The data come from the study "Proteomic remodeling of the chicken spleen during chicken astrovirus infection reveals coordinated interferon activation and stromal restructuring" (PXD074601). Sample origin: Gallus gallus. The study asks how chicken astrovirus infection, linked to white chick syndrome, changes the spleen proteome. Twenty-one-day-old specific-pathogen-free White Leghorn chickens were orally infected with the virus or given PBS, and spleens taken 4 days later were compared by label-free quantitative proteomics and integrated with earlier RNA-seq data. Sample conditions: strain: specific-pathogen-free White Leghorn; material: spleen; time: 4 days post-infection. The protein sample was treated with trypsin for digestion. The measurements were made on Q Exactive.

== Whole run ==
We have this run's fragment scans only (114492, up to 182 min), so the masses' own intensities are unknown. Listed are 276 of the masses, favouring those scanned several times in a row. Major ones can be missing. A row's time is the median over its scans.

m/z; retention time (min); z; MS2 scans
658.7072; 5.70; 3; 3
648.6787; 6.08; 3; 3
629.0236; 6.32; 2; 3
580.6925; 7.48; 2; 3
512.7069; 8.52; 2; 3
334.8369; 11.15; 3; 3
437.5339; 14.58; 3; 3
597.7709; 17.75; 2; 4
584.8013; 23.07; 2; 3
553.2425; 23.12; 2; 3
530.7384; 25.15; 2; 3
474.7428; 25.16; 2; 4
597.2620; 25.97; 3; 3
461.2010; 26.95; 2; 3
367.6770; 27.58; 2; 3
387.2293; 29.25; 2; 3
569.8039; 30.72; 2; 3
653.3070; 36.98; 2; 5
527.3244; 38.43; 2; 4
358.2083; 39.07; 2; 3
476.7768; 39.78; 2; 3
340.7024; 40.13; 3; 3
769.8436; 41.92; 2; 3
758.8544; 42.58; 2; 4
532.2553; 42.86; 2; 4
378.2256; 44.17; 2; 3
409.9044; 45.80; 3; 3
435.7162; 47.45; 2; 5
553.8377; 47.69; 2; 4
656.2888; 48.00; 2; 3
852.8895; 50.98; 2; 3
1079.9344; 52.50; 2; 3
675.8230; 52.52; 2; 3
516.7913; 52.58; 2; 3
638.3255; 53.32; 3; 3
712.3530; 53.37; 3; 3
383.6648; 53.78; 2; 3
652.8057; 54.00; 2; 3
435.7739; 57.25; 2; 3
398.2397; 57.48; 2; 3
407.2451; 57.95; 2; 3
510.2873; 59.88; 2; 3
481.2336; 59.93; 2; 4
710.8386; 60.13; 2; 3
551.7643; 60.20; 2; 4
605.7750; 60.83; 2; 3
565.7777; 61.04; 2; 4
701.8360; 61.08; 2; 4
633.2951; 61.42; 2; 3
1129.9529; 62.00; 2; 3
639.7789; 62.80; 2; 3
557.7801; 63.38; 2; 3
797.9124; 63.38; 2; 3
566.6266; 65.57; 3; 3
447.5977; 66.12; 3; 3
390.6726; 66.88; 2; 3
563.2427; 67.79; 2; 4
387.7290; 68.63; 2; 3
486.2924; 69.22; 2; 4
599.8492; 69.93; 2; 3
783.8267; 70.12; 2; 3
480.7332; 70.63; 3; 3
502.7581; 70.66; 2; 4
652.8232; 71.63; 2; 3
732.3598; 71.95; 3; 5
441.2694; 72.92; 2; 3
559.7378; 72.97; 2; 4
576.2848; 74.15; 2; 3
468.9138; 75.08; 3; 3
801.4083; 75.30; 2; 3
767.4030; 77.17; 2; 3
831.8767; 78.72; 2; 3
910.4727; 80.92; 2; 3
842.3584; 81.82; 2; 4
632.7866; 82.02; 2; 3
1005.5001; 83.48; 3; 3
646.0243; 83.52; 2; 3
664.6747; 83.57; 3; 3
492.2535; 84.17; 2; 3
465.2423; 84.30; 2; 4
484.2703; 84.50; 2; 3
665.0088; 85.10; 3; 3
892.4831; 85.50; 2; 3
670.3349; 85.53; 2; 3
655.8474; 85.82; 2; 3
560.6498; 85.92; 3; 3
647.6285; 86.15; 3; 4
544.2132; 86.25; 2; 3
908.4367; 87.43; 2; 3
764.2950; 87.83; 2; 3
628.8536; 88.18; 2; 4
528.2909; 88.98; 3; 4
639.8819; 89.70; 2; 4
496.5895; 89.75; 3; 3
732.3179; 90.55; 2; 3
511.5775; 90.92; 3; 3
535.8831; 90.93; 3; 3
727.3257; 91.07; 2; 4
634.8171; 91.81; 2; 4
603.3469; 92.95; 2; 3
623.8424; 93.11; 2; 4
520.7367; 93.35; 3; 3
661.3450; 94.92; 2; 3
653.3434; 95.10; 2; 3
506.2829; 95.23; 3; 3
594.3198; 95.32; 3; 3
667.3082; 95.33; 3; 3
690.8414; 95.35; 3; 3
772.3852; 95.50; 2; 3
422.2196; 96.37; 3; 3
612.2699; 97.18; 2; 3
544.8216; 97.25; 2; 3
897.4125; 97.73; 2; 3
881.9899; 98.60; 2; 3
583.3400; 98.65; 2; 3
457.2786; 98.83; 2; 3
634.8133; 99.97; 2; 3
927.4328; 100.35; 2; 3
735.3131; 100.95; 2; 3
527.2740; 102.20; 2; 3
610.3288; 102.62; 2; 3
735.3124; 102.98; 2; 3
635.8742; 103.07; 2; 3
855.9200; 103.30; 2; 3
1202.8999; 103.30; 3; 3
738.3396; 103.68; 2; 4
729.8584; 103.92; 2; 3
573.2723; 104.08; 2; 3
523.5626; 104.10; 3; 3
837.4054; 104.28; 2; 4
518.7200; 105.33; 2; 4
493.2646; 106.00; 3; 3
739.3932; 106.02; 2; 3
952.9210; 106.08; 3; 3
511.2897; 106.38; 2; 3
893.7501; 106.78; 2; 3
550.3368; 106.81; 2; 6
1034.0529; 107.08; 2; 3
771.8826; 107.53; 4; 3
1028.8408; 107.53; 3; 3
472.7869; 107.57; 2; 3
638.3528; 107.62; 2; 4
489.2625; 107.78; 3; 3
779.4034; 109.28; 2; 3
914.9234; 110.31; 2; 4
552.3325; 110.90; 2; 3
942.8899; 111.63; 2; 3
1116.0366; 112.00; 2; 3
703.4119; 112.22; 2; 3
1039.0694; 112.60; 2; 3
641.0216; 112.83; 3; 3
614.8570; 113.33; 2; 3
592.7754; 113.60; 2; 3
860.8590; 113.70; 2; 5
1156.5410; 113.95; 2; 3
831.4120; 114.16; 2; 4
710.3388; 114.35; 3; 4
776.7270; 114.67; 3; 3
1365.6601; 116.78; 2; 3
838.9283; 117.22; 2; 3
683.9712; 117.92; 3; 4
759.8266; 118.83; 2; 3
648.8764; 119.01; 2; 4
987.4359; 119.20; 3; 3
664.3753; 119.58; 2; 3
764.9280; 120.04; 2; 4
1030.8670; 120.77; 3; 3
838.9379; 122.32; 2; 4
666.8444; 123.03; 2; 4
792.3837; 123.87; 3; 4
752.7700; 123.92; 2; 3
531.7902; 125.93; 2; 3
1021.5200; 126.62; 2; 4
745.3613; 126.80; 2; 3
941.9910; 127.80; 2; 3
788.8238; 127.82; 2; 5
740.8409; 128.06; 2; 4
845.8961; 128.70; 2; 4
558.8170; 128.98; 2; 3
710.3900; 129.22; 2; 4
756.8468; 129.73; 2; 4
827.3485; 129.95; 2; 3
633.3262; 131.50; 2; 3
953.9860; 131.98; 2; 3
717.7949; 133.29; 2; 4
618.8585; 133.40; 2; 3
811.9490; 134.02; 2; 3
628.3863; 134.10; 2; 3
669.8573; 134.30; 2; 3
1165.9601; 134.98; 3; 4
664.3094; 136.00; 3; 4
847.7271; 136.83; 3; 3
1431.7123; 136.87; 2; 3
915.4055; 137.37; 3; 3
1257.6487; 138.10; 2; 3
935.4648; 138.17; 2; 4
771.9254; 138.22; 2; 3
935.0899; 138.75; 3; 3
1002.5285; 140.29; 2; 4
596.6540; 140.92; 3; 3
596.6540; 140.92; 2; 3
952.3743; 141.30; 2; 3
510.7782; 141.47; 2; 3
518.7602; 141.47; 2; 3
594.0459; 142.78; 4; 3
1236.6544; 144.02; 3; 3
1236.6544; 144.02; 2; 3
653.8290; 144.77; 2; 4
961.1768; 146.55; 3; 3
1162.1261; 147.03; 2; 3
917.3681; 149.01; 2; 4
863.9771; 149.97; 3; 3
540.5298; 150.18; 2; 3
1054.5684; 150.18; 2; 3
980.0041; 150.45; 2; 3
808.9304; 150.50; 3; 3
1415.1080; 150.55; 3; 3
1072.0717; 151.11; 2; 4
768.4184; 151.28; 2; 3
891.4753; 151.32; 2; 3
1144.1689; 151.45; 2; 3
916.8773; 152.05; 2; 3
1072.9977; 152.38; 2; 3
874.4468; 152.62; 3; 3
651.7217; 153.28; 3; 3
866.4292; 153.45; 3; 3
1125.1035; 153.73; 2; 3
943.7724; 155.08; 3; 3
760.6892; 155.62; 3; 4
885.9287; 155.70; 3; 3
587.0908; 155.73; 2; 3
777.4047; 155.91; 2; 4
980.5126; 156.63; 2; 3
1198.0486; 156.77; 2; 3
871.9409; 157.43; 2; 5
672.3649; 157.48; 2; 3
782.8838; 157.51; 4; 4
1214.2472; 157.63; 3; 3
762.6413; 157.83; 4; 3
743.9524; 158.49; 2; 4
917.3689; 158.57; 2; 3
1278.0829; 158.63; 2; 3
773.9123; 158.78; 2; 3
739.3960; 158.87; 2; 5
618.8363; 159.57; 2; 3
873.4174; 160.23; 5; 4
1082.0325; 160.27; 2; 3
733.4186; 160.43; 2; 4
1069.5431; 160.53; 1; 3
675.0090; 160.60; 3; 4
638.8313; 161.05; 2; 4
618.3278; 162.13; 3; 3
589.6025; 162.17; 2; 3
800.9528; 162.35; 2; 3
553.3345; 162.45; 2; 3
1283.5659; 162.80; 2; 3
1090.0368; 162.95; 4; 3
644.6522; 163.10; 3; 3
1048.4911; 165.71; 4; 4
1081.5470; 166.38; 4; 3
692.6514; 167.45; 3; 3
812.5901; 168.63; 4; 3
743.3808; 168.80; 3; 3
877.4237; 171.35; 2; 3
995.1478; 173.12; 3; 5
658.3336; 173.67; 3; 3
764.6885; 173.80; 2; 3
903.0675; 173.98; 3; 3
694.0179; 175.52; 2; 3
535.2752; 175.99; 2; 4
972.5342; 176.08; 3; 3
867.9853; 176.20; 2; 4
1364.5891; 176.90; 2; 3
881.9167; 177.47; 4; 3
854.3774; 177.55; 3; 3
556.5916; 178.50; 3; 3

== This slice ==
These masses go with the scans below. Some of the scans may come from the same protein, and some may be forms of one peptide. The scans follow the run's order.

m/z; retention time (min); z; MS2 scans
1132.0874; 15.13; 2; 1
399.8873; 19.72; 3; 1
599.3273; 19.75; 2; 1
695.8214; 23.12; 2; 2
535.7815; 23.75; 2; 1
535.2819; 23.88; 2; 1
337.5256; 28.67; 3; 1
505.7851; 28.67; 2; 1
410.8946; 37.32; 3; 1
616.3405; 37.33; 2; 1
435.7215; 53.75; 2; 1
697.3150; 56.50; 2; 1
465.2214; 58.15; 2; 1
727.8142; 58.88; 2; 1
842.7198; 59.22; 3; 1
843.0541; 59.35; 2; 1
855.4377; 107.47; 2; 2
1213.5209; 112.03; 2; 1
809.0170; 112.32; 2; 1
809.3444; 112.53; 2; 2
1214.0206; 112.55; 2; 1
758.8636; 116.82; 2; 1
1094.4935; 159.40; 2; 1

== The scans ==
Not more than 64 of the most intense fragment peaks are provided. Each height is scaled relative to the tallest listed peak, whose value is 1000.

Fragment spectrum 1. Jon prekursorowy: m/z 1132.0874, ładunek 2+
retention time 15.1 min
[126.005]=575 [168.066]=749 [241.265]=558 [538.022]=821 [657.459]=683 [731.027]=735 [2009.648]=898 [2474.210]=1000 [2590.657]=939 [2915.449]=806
Suggested sequence: DWESQFTFKYHHVGKLLK
Est. probability: 0.40
Assigned peaks:
657.459 y(6)

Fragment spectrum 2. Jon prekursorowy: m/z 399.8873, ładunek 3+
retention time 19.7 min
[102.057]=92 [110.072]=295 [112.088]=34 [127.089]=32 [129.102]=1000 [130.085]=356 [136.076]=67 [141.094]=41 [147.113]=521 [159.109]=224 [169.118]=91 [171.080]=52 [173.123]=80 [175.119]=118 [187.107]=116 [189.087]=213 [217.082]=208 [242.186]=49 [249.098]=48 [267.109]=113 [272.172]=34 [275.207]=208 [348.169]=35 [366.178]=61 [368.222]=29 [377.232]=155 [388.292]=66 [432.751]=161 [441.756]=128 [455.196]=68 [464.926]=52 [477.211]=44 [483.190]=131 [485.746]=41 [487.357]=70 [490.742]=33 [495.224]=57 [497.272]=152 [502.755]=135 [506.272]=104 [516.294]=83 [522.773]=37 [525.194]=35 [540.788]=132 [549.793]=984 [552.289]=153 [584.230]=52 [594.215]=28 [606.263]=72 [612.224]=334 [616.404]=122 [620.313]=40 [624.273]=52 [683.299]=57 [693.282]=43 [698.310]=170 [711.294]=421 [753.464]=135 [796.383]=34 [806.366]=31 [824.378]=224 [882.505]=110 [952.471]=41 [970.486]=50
Suggested sequence: VSEEHEVIKK
Est. probability: 0.99
Assigned peaks:
147.113 y(1)
275.207 y(2)
388.292 y(3)
487.357 y(4)
616.404 y(5)
753.464 y(6)
377.232 y(6)++
882.505 y(7)
441.756 y(7)++
506.272 y(8)++
549.793 y(9)++
187.107 b(2)
711.294 b(6)
129.102 y(1)-H2O
130.085 y(1)-NH3
432.751 y(7)-H2O++
497.272 y(8)-H2O++
540.788 y(9)-H2O++
693.282 b(6)-H2O
683.299 a(6)
189.087 int(SE-CO)
217.082 int(SE)
242.186 int(IK)
249.098 int(EH-H2O)
267.109 int(EH)
348.169 int(HEV-H2O)
366.178 int(HEV)
525.194 int(EEHE)
110.072 immonium H

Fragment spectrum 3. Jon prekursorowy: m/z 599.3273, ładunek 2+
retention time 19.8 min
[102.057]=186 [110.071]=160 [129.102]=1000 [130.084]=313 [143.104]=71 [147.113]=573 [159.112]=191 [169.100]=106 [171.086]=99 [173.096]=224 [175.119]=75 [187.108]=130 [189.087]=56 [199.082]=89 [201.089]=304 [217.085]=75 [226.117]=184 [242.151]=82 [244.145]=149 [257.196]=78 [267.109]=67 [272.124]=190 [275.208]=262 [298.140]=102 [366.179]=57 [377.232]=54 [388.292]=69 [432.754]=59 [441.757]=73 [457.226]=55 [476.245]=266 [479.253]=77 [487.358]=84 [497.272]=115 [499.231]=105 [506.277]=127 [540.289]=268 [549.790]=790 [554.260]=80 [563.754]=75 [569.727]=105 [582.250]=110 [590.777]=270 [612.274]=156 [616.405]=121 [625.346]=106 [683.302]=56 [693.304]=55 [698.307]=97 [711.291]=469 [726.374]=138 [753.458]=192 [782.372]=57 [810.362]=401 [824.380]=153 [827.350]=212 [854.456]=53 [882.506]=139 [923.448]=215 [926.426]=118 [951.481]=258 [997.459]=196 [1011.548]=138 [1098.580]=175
The same neutral mass as scan 2, at another charge and at about the same time. Recurring here: that scan's y(4), y(5), y(6), y(6)++, y(7), y(7)++, y(8)++ and y(9)++.
Suggested sequence: VSEEHEVIKK
Est. probability: 0.99
Assigned peaks:
147.113 y(1)
275.208 y(2)
388.292 y(3)
487.358 y(4)
616.405 y(5)
753.458 y(6)
377.232 y(6)++
882.506 y(7)
441.757 y(7)++
1011.548 y(8)
506.277 y(8)++
1098.580 y(9)
549.790 y(9)++
187.108 b(2)
582.250 b(5)
711.291 b(6)
810.362 b(7)
923.448 b(8)
129.102 y(1)-H2O
130.084 y(1)-NH3
257.196 y(2)-H2O
432.754 y(7)-H2O++
497.272 y(8)-H2O++
169.100 b(2)-H2O
298.140 b(3)-H2O
159.112 a(2)
554.260 a(5)
683.302 a(6)
782.372 a(7)
267.109 int(EH)
366.179 int(HEV)
102.057 immonium E
110.071 immonium H

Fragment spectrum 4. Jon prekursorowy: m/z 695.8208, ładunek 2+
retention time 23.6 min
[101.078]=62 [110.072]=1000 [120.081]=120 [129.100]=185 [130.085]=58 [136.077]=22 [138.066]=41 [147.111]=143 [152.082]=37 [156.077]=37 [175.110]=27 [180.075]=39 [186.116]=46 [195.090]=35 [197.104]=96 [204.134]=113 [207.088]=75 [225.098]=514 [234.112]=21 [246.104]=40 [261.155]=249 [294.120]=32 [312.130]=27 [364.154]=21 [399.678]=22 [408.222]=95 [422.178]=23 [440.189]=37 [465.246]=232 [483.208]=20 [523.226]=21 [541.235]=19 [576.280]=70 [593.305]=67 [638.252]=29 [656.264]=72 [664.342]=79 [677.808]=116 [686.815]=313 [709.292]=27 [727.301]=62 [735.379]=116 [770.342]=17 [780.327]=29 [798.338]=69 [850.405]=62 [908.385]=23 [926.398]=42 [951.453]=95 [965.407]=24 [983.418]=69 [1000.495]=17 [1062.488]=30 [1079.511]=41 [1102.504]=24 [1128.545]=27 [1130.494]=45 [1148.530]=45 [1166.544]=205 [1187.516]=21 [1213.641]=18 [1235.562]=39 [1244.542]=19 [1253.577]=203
Suggested sequence: HSSQTDAAQGFGGK
Est. probability: 0.99
Assigned peaks:
147.111 y(1)
204.134 y(2)
261.155 y(3)
408.222 y(4)
465.246 y(5)
593.305 y(6)
664.342 y(7)
735.379 y(8)
850.405 y(9)
951.453 y(10)
1079.511 y(11)
1166.544 y(12)
1253.577 y(13)
225.098 b(2)
312.130 b(3)
440.189 b(4)
541.235 b(5)
656.264 b(6)
727.301 b(7)
364.154 b(7)++
798.338 b(8)
926.398 b(9)
983.418 b(10)
1130.494 b(11)
1187.516 b(12)
130.085 y(1)-NH3
576.280 y(6)-NH3
1062.488 y(11)-NH3
1148.530 y(12)-H2O
1235.562 y(13)-H2O
207.088 b(2)-H2O
294.120 b(3)-H2O
422.178 b(4)-H2O
523.226 b(5)-H2O
638.252 b(6)-H2O
709.292 b(7)-H2O
780.327 b(8)-H2O
908.385 b(9)-H2O
965.407 b(10)-H2O
483.208 b(10)-H2O++
197.104 a(2)
770.342 a(8)
686.815 parent-H2O++
110.072 immonium H
120.081 immonium F

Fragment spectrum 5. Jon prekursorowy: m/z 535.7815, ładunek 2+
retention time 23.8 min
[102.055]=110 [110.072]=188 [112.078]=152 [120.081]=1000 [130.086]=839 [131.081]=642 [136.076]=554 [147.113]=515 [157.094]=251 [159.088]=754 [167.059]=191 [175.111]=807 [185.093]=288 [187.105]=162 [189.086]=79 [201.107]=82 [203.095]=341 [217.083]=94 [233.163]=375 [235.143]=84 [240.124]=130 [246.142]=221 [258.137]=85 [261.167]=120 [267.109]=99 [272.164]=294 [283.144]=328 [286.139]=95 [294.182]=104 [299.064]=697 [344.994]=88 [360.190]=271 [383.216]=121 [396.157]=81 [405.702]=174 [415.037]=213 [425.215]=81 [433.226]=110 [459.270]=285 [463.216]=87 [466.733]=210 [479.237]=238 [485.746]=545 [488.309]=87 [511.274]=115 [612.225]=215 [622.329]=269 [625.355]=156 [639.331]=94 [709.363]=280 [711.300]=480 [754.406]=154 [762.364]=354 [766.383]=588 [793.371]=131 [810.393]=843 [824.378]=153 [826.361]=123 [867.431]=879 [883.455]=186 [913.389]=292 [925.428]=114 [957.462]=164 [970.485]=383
Suggested sequence: VSEEHEVIK with an M+1 precursor
Est. probability: 0.98
Assigned peaks:
147.113 y(1)
488.309 y(4)
754.406 y(6)
883.455 y(7)
970.485 y(8)
485.746 y(8)++
187.105 b(2)
711.300 b(6)
130.086 y(1)-NH3
433.226 y(7)-H2O++
102.055 immonium E
110.072 immonium H

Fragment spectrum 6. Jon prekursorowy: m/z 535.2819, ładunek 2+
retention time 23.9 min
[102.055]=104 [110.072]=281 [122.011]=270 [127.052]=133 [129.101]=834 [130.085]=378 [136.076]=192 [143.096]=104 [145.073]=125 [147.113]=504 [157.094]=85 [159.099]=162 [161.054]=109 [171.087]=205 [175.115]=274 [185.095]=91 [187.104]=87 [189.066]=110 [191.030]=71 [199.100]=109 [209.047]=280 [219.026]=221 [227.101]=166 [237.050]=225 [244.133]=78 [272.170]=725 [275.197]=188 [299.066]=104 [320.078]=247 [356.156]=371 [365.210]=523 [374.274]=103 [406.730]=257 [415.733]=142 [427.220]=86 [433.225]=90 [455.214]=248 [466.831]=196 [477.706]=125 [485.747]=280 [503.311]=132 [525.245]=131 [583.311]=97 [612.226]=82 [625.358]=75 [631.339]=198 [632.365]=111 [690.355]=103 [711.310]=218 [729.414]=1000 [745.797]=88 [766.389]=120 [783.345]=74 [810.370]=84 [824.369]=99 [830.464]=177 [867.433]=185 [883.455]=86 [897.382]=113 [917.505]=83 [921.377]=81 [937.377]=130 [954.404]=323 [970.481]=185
Against scan 3, this peptide measures about 128.09 Da lighter. Recurring here: scan 3's b(2), b(7) and y(1). Shifted by that mass, divided by the ion's charge: scan 3's y(6) to 625.358 (y(5) here), y(8) to 883.455 (y(7) here), y(9) to 970.481 (y(8) here), y(9)++ to 485.747 (y(8)++ here).
Suggested sequence: VSEEHEVIK
Est. probability: 0.99
Assigned peaks:
147.113 y(1)
625.358 y(5)
883.455 y(7)
970.481 y(8)
485.747 y(8)++
187.104 b(2)
356.156 b(6)++
810.370 b(7)
129.101 y(1)-H2O
130.085 y(1)-NH3
433.225 y(7)-H2O++
102.055 immonium E
110.072 immonium H
Likely interfering peptide: C[+45.9877]STPEEVKK, charge 2, m/z 533.75; its peaks: y(3) 374.274, y(5) 632.365, y(6) 729.414, y(7) 830.464

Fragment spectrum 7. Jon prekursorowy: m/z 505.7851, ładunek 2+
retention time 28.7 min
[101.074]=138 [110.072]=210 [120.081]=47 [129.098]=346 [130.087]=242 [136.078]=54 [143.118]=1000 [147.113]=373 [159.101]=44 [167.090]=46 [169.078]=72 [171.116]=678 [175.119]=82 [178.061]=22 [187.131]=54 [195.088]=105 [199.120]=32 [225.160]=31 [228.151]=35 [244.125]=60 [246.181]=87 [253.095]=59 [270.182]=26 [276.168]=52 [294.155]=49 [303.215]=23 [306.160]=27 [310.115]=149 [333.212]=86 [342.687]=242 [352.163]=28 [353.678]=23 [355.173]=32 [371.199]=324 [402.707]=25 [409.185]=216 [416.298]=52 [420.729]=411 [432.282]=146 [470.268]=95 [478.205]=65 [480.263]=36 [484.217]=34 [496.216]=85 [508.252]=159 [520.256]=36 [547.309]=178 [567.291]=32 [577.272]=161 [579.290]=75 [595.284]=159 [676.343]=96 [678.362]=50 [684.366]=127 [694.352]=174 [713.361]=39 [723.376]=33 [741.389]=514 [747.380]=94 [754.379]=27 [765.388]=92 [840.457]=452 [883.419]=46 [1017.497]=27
Suggested sequence: AVVGHDVSVK
Est. probability: 0.99
Assigned peaks:
147.113 y(1)
246.181 y(2)
333.212 y(3)
432.282 y(4)
547.309 y(5)
684.366 y(6)
342.687 y(6)++
741.389 y(7)
371.199 y(7)++
840.457 y(8)
420.729 y(8)++
470.268 y(9)++
270.182 b(3)
579.290 b(6)
678.362 b(7)
765.388 b(8)
130.087 y(1)-NH3
723.376 y(7)-H2O
747.380 b(8)-H2O
143.118 a(2)
195.088 int(GH)
253.095 int(HD)
294.155 int(VGH)
310.115 int(GHD)
352.163 int(HDV)
409.185 int(VGHD)
110.072 immonium H

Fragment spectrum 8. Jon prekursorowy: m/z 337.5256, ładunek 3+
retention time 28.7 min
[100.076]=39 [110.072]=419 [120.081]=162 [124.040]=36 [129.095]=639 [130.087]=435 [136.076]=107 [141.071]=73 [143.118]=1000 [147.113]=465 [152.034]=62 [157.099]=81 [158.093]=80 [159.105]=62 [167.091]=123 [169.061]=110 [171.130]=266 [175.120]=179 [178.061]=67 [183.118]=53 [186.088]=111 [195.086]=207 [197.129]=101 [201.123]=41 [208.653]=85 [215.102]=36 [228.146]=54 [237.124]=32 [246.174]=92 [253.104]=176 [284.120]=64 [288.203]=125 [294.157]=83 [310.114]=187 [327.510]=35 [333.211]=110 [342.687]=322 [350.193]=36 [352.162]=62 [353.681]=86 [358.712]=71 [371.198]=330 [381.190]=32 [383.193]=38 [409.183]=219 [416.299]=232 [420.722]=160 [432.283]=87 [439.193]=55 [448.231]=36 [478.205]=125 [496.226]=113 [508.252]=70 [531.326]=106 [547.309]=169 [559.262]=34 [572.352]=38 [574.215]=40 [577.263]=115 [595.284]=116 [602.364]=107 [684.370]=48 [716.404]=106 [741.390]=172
Same neutral mass as scan 7, in a different charge state and at about the same time. Recurring here: that scan's y(1), y(3), y(4), y(5), y(6), y(6)++, y(7) and y(7)++.
Suggested sequence: AVVGHDVSVK
Est. probability: 0.99
Assigned peaks:
147.113 y(1)
333.211 y(3)
432.283 y(4)
547.309 y(5)
684.370 y(6)
342.687 y(6)++
741.390 y(7)
371.198 y(7)++
130.087 y(1)-NH3
143.118 a(2)
294.157 int(VGH)
310.114 int(GHD)
352.162 int(HDV)
409.183 int(VGHD)
439.193 int(HDVS)
110.072 immonium H

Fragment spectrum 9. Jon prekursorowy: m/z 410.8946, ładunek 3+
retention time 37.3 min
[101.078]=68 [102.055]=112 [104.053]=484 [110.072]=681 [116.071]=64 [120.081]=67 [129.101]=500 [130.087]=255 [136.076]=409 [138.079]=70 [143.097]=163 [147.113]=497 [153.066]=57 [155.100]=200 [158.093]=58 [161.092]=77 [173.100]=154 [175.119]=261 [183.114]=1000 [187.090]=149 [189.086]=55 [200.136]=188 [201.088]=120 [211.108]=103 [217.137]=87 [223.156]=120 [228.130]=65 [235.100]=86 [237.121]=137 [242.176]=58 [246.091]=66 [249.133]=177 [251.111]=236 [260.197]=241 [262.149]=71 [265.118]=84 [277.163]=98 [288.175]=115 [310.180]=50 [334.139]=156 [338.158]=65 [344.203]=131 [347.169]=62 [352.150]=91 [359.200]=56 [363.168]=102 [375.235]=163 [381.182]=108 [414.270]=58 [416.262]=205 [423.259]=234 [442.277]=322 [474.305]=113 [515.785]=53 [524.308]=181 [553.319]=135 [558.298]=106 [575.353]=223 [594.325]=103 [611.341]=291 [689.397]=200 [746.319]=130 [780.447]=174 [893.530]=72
Suggested sequence: AEHINIHQLR
Est. probability: 0.99
Assigned peaks:
175.119 y(1)
416.262 y(3)
553.319 y(4)
277.163 y(4)++
780.447 y(6)
893.530 y(7)
344.203 y(8)+++
201.088 b(2)
158.093 y(1)-NH3
102.055 immonium E
110.072 immonium H

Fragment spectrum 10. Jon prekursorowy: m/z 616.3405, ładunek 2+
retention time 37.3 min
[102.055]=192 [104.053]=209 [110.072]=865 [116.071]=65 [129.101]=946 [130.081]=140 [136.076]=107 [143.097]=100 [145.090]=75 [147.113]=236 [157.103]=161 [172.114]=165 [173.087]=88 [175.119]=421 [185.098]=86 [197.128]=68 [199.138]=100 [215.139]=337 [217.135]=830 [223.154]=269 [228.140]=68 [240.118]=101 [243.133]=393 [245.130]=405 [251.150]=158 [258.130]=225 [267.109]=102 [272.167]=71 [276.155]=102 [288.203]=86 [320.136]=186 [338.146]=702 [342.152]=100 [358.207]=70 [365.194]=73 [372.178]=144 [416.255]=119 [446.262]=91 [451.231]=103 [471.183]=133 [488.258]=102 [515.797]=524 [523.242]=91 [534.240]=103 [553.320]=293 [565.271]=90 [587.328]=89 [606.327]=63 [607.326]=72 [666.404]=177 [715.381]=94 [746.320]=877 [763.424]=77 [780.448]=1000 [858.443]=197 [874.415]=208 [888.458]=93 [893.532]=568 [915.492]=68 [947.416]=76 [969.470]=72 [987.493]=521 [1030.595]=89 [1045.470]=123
Suggested sequence: AEHINIHQLR with an M+1 precursor
Est. probability: 0.99
Assigned peaks:
175.119 y(1)
288.203 y(2)
553.320 y(4)
666.404 y(5)
780.448 y(6)
893.532 y(7)
1030.595 y(8)
515.797 y(8)++
338.146 b(3)
451.231 b(4)
565.271 b(5)
763.424 y(6)-NH3
320.136 b(3)-H2O
607.326 parent-NH3++
365.194 int(HIN)
102.055 immonium E
110.072 immonium H

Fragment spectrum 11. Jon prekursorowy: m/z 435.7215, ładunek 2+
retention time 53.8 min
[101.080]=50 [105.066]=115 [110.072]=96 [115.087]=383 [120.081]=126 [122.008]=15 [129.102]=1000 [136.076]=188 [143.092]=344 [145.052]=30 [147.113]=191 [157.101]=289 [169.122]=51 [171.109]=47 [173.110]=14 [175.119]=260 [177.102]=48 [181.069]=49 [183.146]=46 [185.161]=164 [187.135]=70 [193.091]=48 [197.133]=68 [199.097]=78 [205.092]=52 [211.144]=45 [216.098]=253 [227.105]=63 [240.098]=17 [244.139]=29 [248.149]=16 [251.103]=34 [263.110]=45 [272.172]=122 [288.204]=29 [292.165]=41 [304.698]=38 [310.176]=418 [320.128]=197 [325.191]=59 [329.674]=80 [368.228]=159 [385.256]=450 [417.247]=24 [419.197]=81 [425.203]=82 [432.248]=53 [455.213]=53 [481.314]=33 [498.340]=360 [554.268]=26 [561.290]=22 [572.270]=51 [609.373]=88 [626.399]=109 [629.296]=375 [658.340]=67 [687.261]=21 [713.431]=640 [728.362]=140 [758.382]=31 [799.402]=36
Suggested sequence: AAVGFDYK
Est. probability: 0.99
Assigned peaks:
147.113 y(1)
310.176 y(2)
425.203 y(3)
572.270 y(4)
629.296 y(5)
728.362 y(6)
799.402 y(7)
129.102 y(1)-H2O
292.165 y(2)-H2O
115.087 a(2)
120.081 immonium F
136.076 immonium Y
Likely interfering peptide: GVSQLPLR, charge 2, m/z 435.26; its peaks: y(1) 175.119, y(2) 288.204, y(3) 385.256, y(4) 498.340, y(5) 626.399, y(6) 713.431

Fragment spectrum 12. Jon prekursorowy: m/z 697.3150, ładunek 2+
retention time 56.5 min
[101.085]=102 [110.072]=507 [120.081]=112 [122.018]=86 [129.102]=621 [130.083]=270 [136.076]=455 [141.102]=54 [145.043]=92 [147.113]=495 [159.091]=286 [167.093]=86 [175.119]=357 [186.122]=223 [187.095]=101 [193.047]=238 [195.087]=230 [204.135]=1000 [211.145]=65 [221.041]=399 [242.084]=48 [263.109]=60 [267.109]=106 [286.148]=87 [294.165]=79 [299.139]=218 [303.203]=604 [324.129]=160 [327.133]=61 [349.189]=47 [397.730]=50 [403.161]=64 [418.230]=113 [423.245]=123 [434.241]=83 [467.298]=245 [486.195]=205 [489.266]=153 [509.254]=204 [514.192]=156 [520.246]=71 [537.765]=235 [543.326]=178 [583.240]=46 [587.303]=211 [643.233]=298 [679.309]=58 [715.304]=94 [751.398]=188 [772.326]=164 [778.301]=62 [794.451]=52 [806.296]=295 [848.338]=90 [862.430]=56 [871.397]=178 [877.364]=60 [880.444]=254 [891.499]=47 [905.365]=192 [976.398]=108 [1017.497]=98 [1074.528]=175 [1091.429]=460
Suggested sequence: C[+45.9877]AVGHEYVADVGK
Est. probability: 0.99
Assigned peaks:
147.113 y(1)
204.135 y(2)
303.203 y(3)
418.230 y(4)
489.266 y(5)
751.398 y(7)
880.444 y(8)
1017.497 y(9)
509.254 y(9)++
1074.528 y(10)
537.765 y(10)++
587.303 y(11)++
221.041 b(2)
514.192 b(5)
643.233 b(6)
806.296 b(7)
905.365 b(8)
976.398 b(9)
1091.429 b(10)
129.102 y(1)-H2O
186.122 y(2)-H2O
862.430 y(8)-H2O
193.047 a(2)
486.195 a(5)
778.301 a(7)
167.093 int(GH-CO)
195.087 int(GH)
267.109 int(HE)
324.129 int(GHE)
110.072 immonium H
136.076 immonium Y

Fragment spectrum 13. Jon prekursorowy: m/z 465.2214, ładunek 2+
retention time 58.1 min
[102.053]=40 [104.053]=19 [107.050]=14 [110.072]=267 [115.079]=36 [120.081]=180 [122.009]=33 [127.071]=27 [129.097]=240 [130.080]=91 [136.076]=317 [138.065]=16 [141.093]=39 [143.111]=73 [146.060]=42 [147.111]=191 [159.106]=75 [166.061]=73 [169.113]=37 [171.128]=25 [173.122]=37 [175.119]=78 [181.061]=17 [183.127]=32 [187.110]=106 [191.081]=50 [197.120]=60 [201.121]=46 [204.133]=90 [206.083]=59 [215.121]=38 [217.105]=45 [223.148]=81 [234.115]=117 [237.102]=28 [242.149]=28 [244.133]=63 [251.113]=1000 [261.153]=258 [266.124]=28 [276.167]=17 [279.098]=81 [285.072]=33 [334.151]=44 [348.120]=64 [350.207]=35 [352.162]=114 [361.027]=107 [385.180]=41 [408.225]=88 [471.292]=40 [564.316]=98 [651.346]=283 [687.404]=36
Suggested sequence: DYSVGFGGK
Est. probability: 0.99
Assigned peaks:
147.111 y(1)
204.133 y(2)
261.153 y(3)
408.225 y(4)
564.316 y(6)
651.346 y(7)
279.098 b(2)
187.110 y(2)-NH3
244.133 y(3)-NH3
348.120 b(3)-H2O
120.081 immonium F
136.076 immonium Y

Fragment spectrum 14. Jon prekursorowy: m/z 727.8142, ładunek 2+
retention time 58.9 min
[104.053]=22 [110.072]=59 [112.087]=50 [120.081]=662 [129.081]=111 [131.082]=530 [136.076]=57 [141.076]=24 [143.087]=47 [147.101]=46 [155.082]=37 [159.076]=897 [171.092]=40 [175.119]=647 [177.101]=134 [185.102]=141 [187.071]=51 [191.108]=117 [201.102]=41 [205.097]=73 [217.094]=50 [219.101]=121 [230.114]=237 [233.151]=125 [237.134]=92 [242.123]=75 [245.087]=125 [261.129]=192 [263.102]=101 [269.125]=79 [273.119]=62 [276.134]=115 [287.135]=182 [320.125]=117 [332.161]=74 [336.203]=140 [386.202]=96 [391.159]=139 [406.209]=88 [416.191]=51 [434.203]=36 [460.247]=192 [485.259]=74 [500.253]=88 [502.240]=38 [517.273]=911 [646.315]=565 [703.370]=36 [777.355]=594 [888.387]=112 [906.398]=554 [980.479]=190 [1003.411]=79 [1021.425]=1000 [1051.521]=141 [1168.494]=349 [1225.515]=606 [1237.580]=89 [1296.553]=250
Suggested sequence: SAAGFDEMEGPTSR
Est. probability: 0.99
Assigned peaks:
175.119 y(1)
460.247 y(4)
517.273 y(5)
646.315 y(6)
777.355 y(7)
906.398 y(8)
1021.425 y(9)
1168.494 y(10)
1225.515 y(11)
1296.553 y(12)
159.076 b(2)
230.114 b(3)
287.135 b(4)
434.203 b(5)
888.387 y(8)-H2O
1003.411 y(9)-H2O
269.125 b(4)-H2O
416.191 b(5)-H2O
131.082 a(2)
406.209 a(5)
155.082 int(GP)
177.101 int(GF-CO)
187.071 int(EG)
205.097 int(GF)
263.102 int(FD)
320.125 int(GFD)
391.159 int(AGFD)
104.053 immonium M
112.087 immonium R-NH3
120.081 immonium F
Likely interfering peptide: FAGEAGGYQDTIAR, charge 2, m/z 728.35; its peaks: b(3) 276.134, y(6) 703.370, y(9) 980.479, y(10) 1051.521, y(12) 1237.580

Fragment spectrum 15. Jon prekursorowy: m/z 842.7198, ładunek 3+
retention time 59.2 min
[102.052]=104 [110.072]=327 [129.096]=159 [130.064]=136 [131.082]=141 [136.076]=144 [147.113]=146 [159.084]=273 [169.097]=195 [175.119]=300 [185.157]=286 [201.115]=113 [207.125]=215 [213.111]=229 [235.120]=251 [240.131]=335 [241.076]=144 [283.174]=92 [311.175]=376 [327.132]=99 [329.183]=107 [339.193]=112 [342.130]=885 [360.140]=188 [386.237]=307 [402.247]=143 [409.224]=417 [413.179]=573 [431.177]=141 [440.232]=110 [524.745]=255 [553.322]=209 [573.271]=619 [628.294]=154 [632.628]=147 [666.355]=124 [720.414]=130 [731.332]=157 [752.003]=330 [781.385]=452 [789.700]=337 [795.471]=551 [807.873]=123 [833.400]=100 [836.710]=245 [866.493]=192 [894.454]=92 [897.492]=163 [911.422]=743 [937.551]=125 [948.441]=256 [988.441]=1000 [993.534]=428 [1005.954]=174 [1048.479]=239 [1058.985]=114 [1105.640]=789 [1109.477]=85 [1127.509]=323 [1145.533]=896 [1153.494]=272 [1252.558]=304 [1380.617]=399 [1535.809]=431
Suggested sequence: SALGWDHQEEVQPHASQTDYAR with an M+1 precursor
Est. probability: 0.99
Assigned peaks:
175.119 y(1)
409.224 y(3)
911.422 y(8)
1048.479 y(9)
524.745 y(9)++
1145.533 y(10)
573.271 y(10)++
948.441 y(16)++
1005.954 y(17)++
1127.509 y(19)++
752.003 y(19)+++
789.700 y(20)+++
329.183 b(4)
1153.494 b(10)
1252.558 b(11)
1380.617 b(12)
807.873 b(14)++
1058.985 b(19)++
628.294 y(11)-H2O++
311.175 b(4)-H2O
131.082 a(2)
836.710 parent-NH3+++
110.072 immonium H
136.076 immonium Y

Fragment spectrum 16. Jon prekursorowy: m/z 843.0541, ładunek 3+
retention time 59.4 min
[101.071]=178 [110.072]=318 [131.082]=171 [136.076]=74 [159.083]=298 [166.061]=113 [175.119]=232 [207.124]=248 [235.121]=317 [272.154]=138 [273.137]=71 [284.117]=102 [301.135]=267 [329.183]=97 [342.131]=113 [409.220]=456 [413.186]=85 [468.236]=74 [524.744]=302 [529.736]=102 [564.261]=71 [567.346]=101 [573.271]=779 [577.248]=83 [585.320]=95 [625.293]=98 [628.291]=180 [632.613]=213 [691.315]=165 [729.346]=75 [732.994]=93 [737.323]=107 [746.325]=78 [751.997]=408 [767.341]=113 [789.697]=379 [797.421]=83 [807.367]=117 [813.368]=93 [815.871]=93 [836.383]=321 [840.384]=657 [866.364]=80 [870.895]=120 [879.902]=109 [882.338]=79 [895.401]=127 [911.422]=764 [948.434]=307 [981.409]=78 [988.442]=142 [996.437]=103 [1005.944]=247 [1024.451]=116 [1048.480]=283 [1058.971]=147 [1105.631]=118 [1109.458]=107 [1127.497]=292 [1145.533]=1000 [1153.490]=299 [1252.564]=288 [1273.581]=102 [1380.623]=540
Suggested sequence: SALGWDHQEEVQPHASQTDYAR with an M+2 precursor
Est. probability: 0.99
Assigned peaks:
175.119 y(1)
409.220 y(3)
625.293 y(5)
840.384 y(7)
911.422 y(8)
1048.480 y(9)
524.744 y(9)++
1145.533 y(10)
573.271 y(10)++
1273.581 y(11)
815.871 y(14)++
879.902 y(15)++
948.434 y(16)++
1005.944 y(17)++
1127.497 y(19)++
751.997 y(19)+++
789.697 y(20)+++
329.183 b(4)
767.341 b(7)
895.401 b(8)
1024.451 b(9)
1153.490 b(10)
577.248 b(10)++
1252.564 b(11)
1380.623 b(12)
1058.971 b(19)++
564.261 y(10)-H2O++
628.291 y(11)-H2O++
807.367 y(14)-NH3++
870.895 y(15)-H2O++
131.082 a(2)
836.383 parent-H2O+++
207.124 int(PH-CO)
235.121 int(PH)
101.071 immonium Q
110.072 immonium H
136.076 immonium Y

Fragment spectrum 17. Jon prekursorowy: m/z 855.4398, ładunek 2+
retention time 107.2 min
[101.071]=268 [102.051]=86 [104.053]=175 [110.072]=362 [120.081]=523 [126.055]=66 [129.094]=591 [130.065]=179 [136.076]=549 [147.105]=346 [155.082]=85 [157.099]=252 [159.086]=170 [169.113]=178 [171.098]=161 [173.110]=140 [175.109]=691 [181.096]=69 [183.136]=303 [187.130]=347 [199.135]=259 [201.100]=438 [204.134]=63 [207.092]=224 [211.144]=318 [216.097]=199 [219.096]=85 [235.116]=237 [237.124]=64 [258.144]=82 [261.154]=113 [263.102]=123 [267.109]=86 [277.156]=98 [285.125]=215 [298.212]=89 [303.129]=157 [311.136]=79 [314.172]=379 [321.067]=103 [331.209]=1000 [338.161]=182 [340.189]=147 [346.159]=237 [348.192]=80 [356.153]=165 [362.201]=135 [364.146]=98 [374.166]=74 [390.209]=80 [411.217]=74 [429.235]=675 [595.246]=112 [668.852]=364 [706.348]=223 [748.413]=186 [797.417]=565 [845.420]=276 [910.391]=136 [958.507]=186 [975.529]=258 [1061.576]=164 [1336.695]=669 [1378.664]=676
Suggested sequence: DFTLEQLRPYDGVR with an M+1 precursor
Est. probability: 0.65
Assigned peaks:
331.209 y(3)
706.348 y(6)
975.529 y(8)
797.417 y(13)++
263.102 b(2)
364.146 b(3)
1378.664 b(11)
845.420 y(7)-NH3
958.507 y(8)-NH3
101.071 immonium Q
120.081 immonium F
136.076 immonium Y

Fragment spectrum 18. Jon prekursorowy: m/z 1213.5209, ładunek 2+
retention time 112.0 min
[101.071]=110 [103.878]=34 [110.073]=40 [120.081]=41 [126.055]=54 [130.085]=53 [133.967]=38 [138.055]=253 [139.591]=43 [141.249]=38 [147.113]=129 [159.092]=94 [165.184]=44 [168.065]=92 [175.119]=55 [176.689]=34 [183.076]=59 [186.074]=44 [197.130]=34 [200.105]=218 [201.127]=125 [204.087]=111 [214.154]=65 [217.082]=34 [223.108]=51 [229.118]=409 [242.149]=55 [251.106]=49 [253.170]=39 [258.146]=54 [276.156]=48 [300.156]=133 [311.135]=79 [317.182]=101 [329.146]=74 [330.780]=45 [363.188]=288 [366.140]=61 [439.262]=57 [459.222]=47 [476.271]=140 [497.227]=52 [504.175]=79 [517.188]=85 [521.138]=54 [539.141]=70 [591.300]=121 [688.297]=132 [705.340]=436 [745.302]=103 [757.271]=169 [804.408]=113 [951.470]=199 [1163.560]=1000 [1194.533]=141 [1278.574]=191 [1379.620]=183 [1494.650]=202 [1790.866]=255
Suggested sequence: VEAQSDDWDTDPDFVNDISEK with an M+1 precursor
Est. probability: 0.99
Assigned peaks:
147.113 y(1)
276.156 y(2)
363.188 y(3)
476.271 y(4)
591.300 y(5)
705.340 y(6)
804.408 y(7)
951.470 y(8)
1163.560 y(10)
1278.574 y(11)
1379.620 y(12)
1494.650 y(13)
229.118 b(2)
300.156 b(3)
745.302 b(7)
130.085 y(1)-NH3
258.146 y(2)-H2O
201.127 a(2)
217.082 int(DT)
311.135 int(EAQ-H2O)
329.146 int(EAQ)
459.222 int(PDFV)
504.175 int(SDDW)
688.297 int(PDFVND)
101.071 immonium Q
120.081 immonium F
159.092 immonium W

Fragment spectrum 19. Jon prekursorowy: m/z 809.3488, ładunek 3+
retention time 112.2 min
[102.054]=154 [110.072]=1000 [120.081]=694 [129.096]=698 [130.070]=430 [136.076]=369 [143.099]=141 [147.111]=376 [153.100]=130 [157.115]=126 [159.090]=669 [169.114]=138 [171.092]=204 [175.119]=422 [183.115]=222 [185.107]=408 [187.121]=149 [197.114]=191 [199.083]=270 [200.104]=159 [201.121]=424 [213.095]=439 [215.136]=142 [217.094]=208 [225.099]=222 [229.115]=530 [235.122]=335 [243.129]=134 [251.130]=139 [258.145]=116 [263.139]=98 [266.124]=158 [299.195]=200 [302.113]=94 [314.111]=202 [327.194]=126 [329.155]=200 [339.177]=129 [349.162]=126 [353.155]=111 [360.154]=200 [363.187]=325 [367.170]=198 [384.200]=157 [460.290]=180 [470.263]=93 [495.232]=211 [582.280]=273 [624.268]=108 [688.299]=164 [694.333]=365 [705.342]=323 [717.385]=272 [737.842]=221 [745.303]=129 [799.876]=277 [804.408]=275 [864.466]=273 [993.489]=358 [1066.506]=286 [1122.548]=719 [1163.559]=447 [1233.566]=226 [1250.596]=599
Suggested sequence: VEAQSDDWDTDPDFVNDISEK with an M+1 precursor
Est. probability: 0.90
Assigned peaks:
147.111 y(1)
363.187 y(3)
705.342 y(6)
804.408 y(7)
1066.506 y(9)
1163.559 y(10)
582.280 y(10)++
229.115 b(2)
745.303 b(7)
258.145 y(2)-H2O
130.070 y(2)-NH3++
201.121 a(2)
360.154 int(PDF)
102.054 immonium E
120.081 immonium F
159.090 immonium W

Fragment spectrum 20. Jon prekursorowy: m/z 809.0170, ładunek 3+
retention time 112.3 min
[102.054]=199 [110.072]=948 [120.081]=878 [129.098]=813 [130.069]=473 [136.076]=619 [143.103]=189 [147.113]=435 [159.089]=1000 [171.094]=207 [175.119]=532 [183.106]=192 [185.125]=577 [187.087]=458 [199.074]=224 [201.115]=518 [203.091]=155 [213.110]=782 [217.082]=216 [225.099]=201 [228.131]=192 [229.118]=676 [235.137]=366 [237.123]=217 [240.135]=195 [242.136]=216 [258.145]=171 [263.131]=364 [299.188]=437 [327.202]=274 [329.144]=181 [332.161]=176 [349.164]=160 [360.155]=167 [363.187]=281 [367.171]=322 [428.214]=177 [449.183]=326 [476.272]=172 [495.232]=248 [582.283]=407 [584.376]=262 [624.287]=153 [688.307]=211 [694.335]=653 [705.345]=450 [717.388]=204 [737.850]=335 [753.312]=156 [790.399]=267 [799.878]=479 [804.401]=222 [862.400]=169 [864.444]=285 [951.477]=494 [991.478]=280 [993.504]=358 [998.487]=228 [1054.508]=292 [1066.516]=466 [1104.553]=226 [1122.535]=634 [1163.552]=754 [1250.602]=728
Suggested sequence: VEAQSDDWDTDPDFVNDISEK
Est. probability: 0.99
Assigned peaks:
147.113 y(1)
363.187 y(3)
476.272 y(4)
705.345 y(6)
804.401 y(7)
951.477 y(8)
1066.516 y(9)
1163.552 y(10)
582.283 y(10)++
229.118 b(2)
428.214 b(4)
258.145 y(2)-H2O
130.069 y(2)-NH3++
688.307 y(6)-NH3
329.144 int(EAQ)
360.155 int(PDF)
102.054 immonium E
120.081 immonium F
159.089 immonium W

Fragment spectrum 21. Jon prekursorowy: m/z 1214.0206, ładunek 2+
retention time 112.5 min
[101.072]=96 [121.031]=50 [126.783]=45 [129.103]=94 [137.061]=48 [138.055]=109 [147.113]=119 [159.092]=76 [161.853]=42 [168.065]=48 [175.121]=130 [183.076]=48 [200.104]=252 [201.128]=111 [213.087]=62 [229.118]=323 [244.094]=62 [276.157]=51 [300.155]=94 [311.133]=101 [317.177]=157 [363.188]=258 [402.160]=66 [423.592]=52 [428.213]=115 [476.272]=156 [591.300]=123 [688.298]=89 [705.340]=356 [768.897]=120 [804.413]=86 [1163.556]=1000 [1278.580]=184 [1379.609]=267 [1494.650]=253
Suggested sequence: VEAQSDDWDTDPDFVNDISEK with an M+2 precursor
Est. probability: 0.99
Assigned peaks:
147.113 y(1)
276.157 y(2)
363.188 y(3)
476.272 y(4)
591.300 y(5)
705.340 y(6)
804.413 y(7)
1163.556 y(10)
1278.580 y(11)
1494.650 y(13)
229.118 b(2)
300.155 b(3)
428.213 b(4)
129.103 y(1)-H2O
200.104 int(AQ)
213.087 int(DP)
402.160 int(AQSD)
101.072 immonium Q
159.092 immonium W

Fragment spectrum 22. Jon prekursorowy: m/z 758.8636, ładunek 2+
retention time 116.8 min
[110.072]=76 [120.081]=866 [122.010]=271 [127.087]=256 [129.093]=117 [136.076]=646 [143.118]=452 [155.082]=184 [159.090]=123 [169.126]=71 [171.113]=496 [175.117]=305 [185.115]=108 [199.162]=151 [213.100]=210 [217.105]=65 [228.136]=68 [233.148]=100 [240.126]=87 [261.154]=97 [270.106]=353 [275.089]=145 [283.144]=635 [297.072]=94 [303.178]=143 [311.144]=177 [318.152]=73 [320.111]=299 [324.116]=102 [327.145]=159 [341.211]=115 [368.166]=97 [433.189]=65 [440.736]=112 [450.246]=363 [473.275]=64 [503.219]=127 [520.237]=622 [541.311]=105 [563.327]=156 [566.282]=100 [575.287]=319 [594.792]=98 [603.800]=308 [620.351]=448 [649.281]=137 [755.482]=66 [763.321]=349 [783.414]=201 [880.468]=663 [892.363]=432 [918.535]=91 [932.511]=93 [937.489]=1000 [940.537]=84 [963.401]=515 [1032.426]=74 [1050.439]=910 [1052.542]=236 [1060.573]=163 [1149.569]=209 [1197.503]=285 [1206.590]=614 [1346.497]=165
Suggested sequence: FYGPDGPYGIFAGR
Est. probability: 0.99
Assigned peaks:
175.117 y(1)
303.178 y(3)
450.246 y(4)
563.327 y(5)
620.351 y(6)
783.414 y(7)
880.468 y(8)
440.736 y(8)++
937.489 y(9)
1149.569 y(11)
575.287 y(11)++
1206.590 y(12)
603.800 y(12)++
566.282 y(11)-H2O++
594.792 y(12)-H2O++
283.144 a(2)
127.087 int(GP-CO)
155.082 int(GP)
120.081 immonium F
136.076 immonium Y
Likely interfering peptide: GLC[+45.9877]FSAENEPVC[+45.9877]R, charge 2, m/z 758.81; its peaks: b(2) 171.113, b(3) 320.111, y(2) 324.116, y(4) 520.237, y(5) 649.281, y(6) 763.321, y(7) 892.363, y(8) 963.401, y(9) 1050.439, y(10) 1197.503, y(11) 1346.497

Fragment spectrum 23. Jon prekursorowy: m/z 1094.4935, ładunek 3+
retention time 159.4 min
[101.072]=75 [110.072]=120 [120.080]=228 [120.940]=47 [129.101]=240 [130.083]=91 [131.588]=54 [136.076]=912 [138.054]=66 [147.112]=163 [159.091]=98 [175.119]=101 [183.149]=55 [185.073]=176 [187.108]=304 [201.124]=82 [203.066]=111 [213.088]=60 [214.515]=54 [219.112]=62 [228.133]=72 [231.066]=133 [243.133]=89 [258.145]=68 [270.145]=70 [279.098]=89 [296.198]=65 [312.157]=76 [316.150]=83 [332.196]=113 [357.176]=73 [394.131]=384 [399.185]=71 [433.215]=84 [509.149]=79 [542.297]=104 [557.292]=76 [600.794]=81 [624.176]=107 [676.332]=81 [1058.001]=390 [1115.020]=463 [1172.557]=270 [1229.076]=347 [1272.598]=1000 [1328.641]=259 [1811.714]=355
Suggested sequence: DDYDDLSDLNATQQETLRDWESQFTFK with an M+1 precursor
Est. probability: 0.90
Assigned peaks:
147.112 y(1)
542.297 y(4)
1058.001 y(17)++
1115.020 y(18)++
1229.076 y(20)++
1272.598 y(21)++
394.131 b(3)
509.149 b(4)
624.176 b(5)
129.101 y(1)-H2O
203.066 a(2)
201.124 int(LS)
228.133 int(LN)
279.098 int(DY)
316.150 int(DLS)
101.072 immonium Q
120.080 immonium F
136.076 immonium Y
159.091 immonium W

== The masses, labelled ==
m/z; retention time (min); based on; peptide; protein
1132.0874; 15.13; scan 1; DWESQFTFKYHHVGKLLK (only a guess); PGRMC1, if the peptide is right
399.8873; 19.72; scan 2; VSEEHEVIKK; Hematopoietic lineage cell-specific protein (Q5ZMV0)
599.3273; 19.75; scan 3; VSEEHEVIKK; Hematopoietic lineage cell-specific protein (Q5ZMV0)
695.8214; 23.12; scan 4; HSSQTDAAQGFGGK; Hematopoietic lineage cell-specific protein (Q5ZMV0)
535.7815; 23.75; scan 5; VSEEHEVIK with an M+1 precursor; Hematopoietic lineage cell-specific protein (Q5ZMV0)
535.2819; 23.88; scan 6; VSEEHEVIK; Hematopoietic lineage cell-specific protein (Q5ZMV0)
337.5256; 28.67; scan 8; AVVGHDVSVK; Hematopoietic lineage cell-specific protein (Q5ZMV0)
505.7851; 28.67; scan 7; AVVGHDVSVK; Hematopoietic lineage cell-specific protein (Q5ZMV0)
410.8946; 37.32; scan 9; AEHINIHQLR; Hematopoietic lineage cell-specific protein (Q5ZMV0)
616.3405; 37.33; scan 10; AEHINIHQLR with an M+1 precursor; Hematopoietic lineage cell-specific protein (Q5ZMV0)
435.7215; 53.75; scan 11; AAVGFDYK; Hematopoietic lineage cell-specific protein (Q5ZMV0)
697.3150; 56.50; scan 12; C[+45.9877]AVGHEYVADVGK; Hematopoietic lineage cell-specific protein (Q5ZMV0)
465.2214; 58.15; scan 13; DYSVGFGGK; Hematopoietic lineage cell-specific protein (Q5ZMV0)
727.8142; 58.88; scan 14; SAAGFDEMEGPTSR; Hematopoietic lineage cell-specific protein (Q5ZMV0)
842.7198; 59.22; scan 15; SALGWDHQEEVQPHASQTDYAR with an M+1 precursor; Hematopoietic lineage cell-specific protein (Q5ZMV0)
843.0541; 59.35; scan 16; SALGWDHQEEVQPHASQTDYAR with an M+2 precursor; Hematopoietic lineage cell-specific protein (Q5ZMV0)
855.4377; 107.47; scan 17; DFTLEQLRPYDGVR with an M+1 precursor (uncertain); PGRMC1, if the peptide is right
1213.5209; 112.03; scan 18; VEAQSDDWDTDPDFVNDISEK with an M+1 precursor; Hematopoietic lineage cell-specific protein (Q5ZMV0)
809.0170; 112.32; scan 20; VEAQSDDWDTDPDFVNDISEK; Hematopoietic lineage cell-specific protein (Q5ZMV0)
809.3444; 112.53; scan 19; VEAQSDDWDTDPDFVNDISEK with an M+1 precursor; Hematopoietic lineage cell-specific protein (Q5ZMV0)
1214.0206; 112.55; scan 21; VEAQSDDWDTDPDFVNDISEK with an M+2 precursor; Hematopoietic lineage cell-specific protein (Q5ZMV0)
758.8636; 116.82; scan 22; FYGPDGPYGIFAGR; PGRMC1
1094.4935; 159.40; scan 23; DDYDDLSDLNATQQETLRDWESQFTFK with an M+1 precursor; PGRMC1

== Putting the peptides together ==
- Scans 2, 3, 4, 5, 6, 7, 8, 9, 10, 11, 12, 13, 14, 15, 16, 18, 19, 20 and 21: 11 peptides of Hematopoietic lineage cell-specific protein (RCJMB04_1b22, Q5ZMV0). These scans cover residues 4-34, 49-58, 61-70, 97-123, 171-178, 189-197, 208-229 and 245-258 of its 515 residues.
- Scans 22 and 23: 2 peptides of Membrane-associated progesterone receptor component 1 (PGRMC1, Q5ZKN2). These scans cover residues 104-117 and 135-161 of its 192 residues. Scans 1 and 17 may belong here too.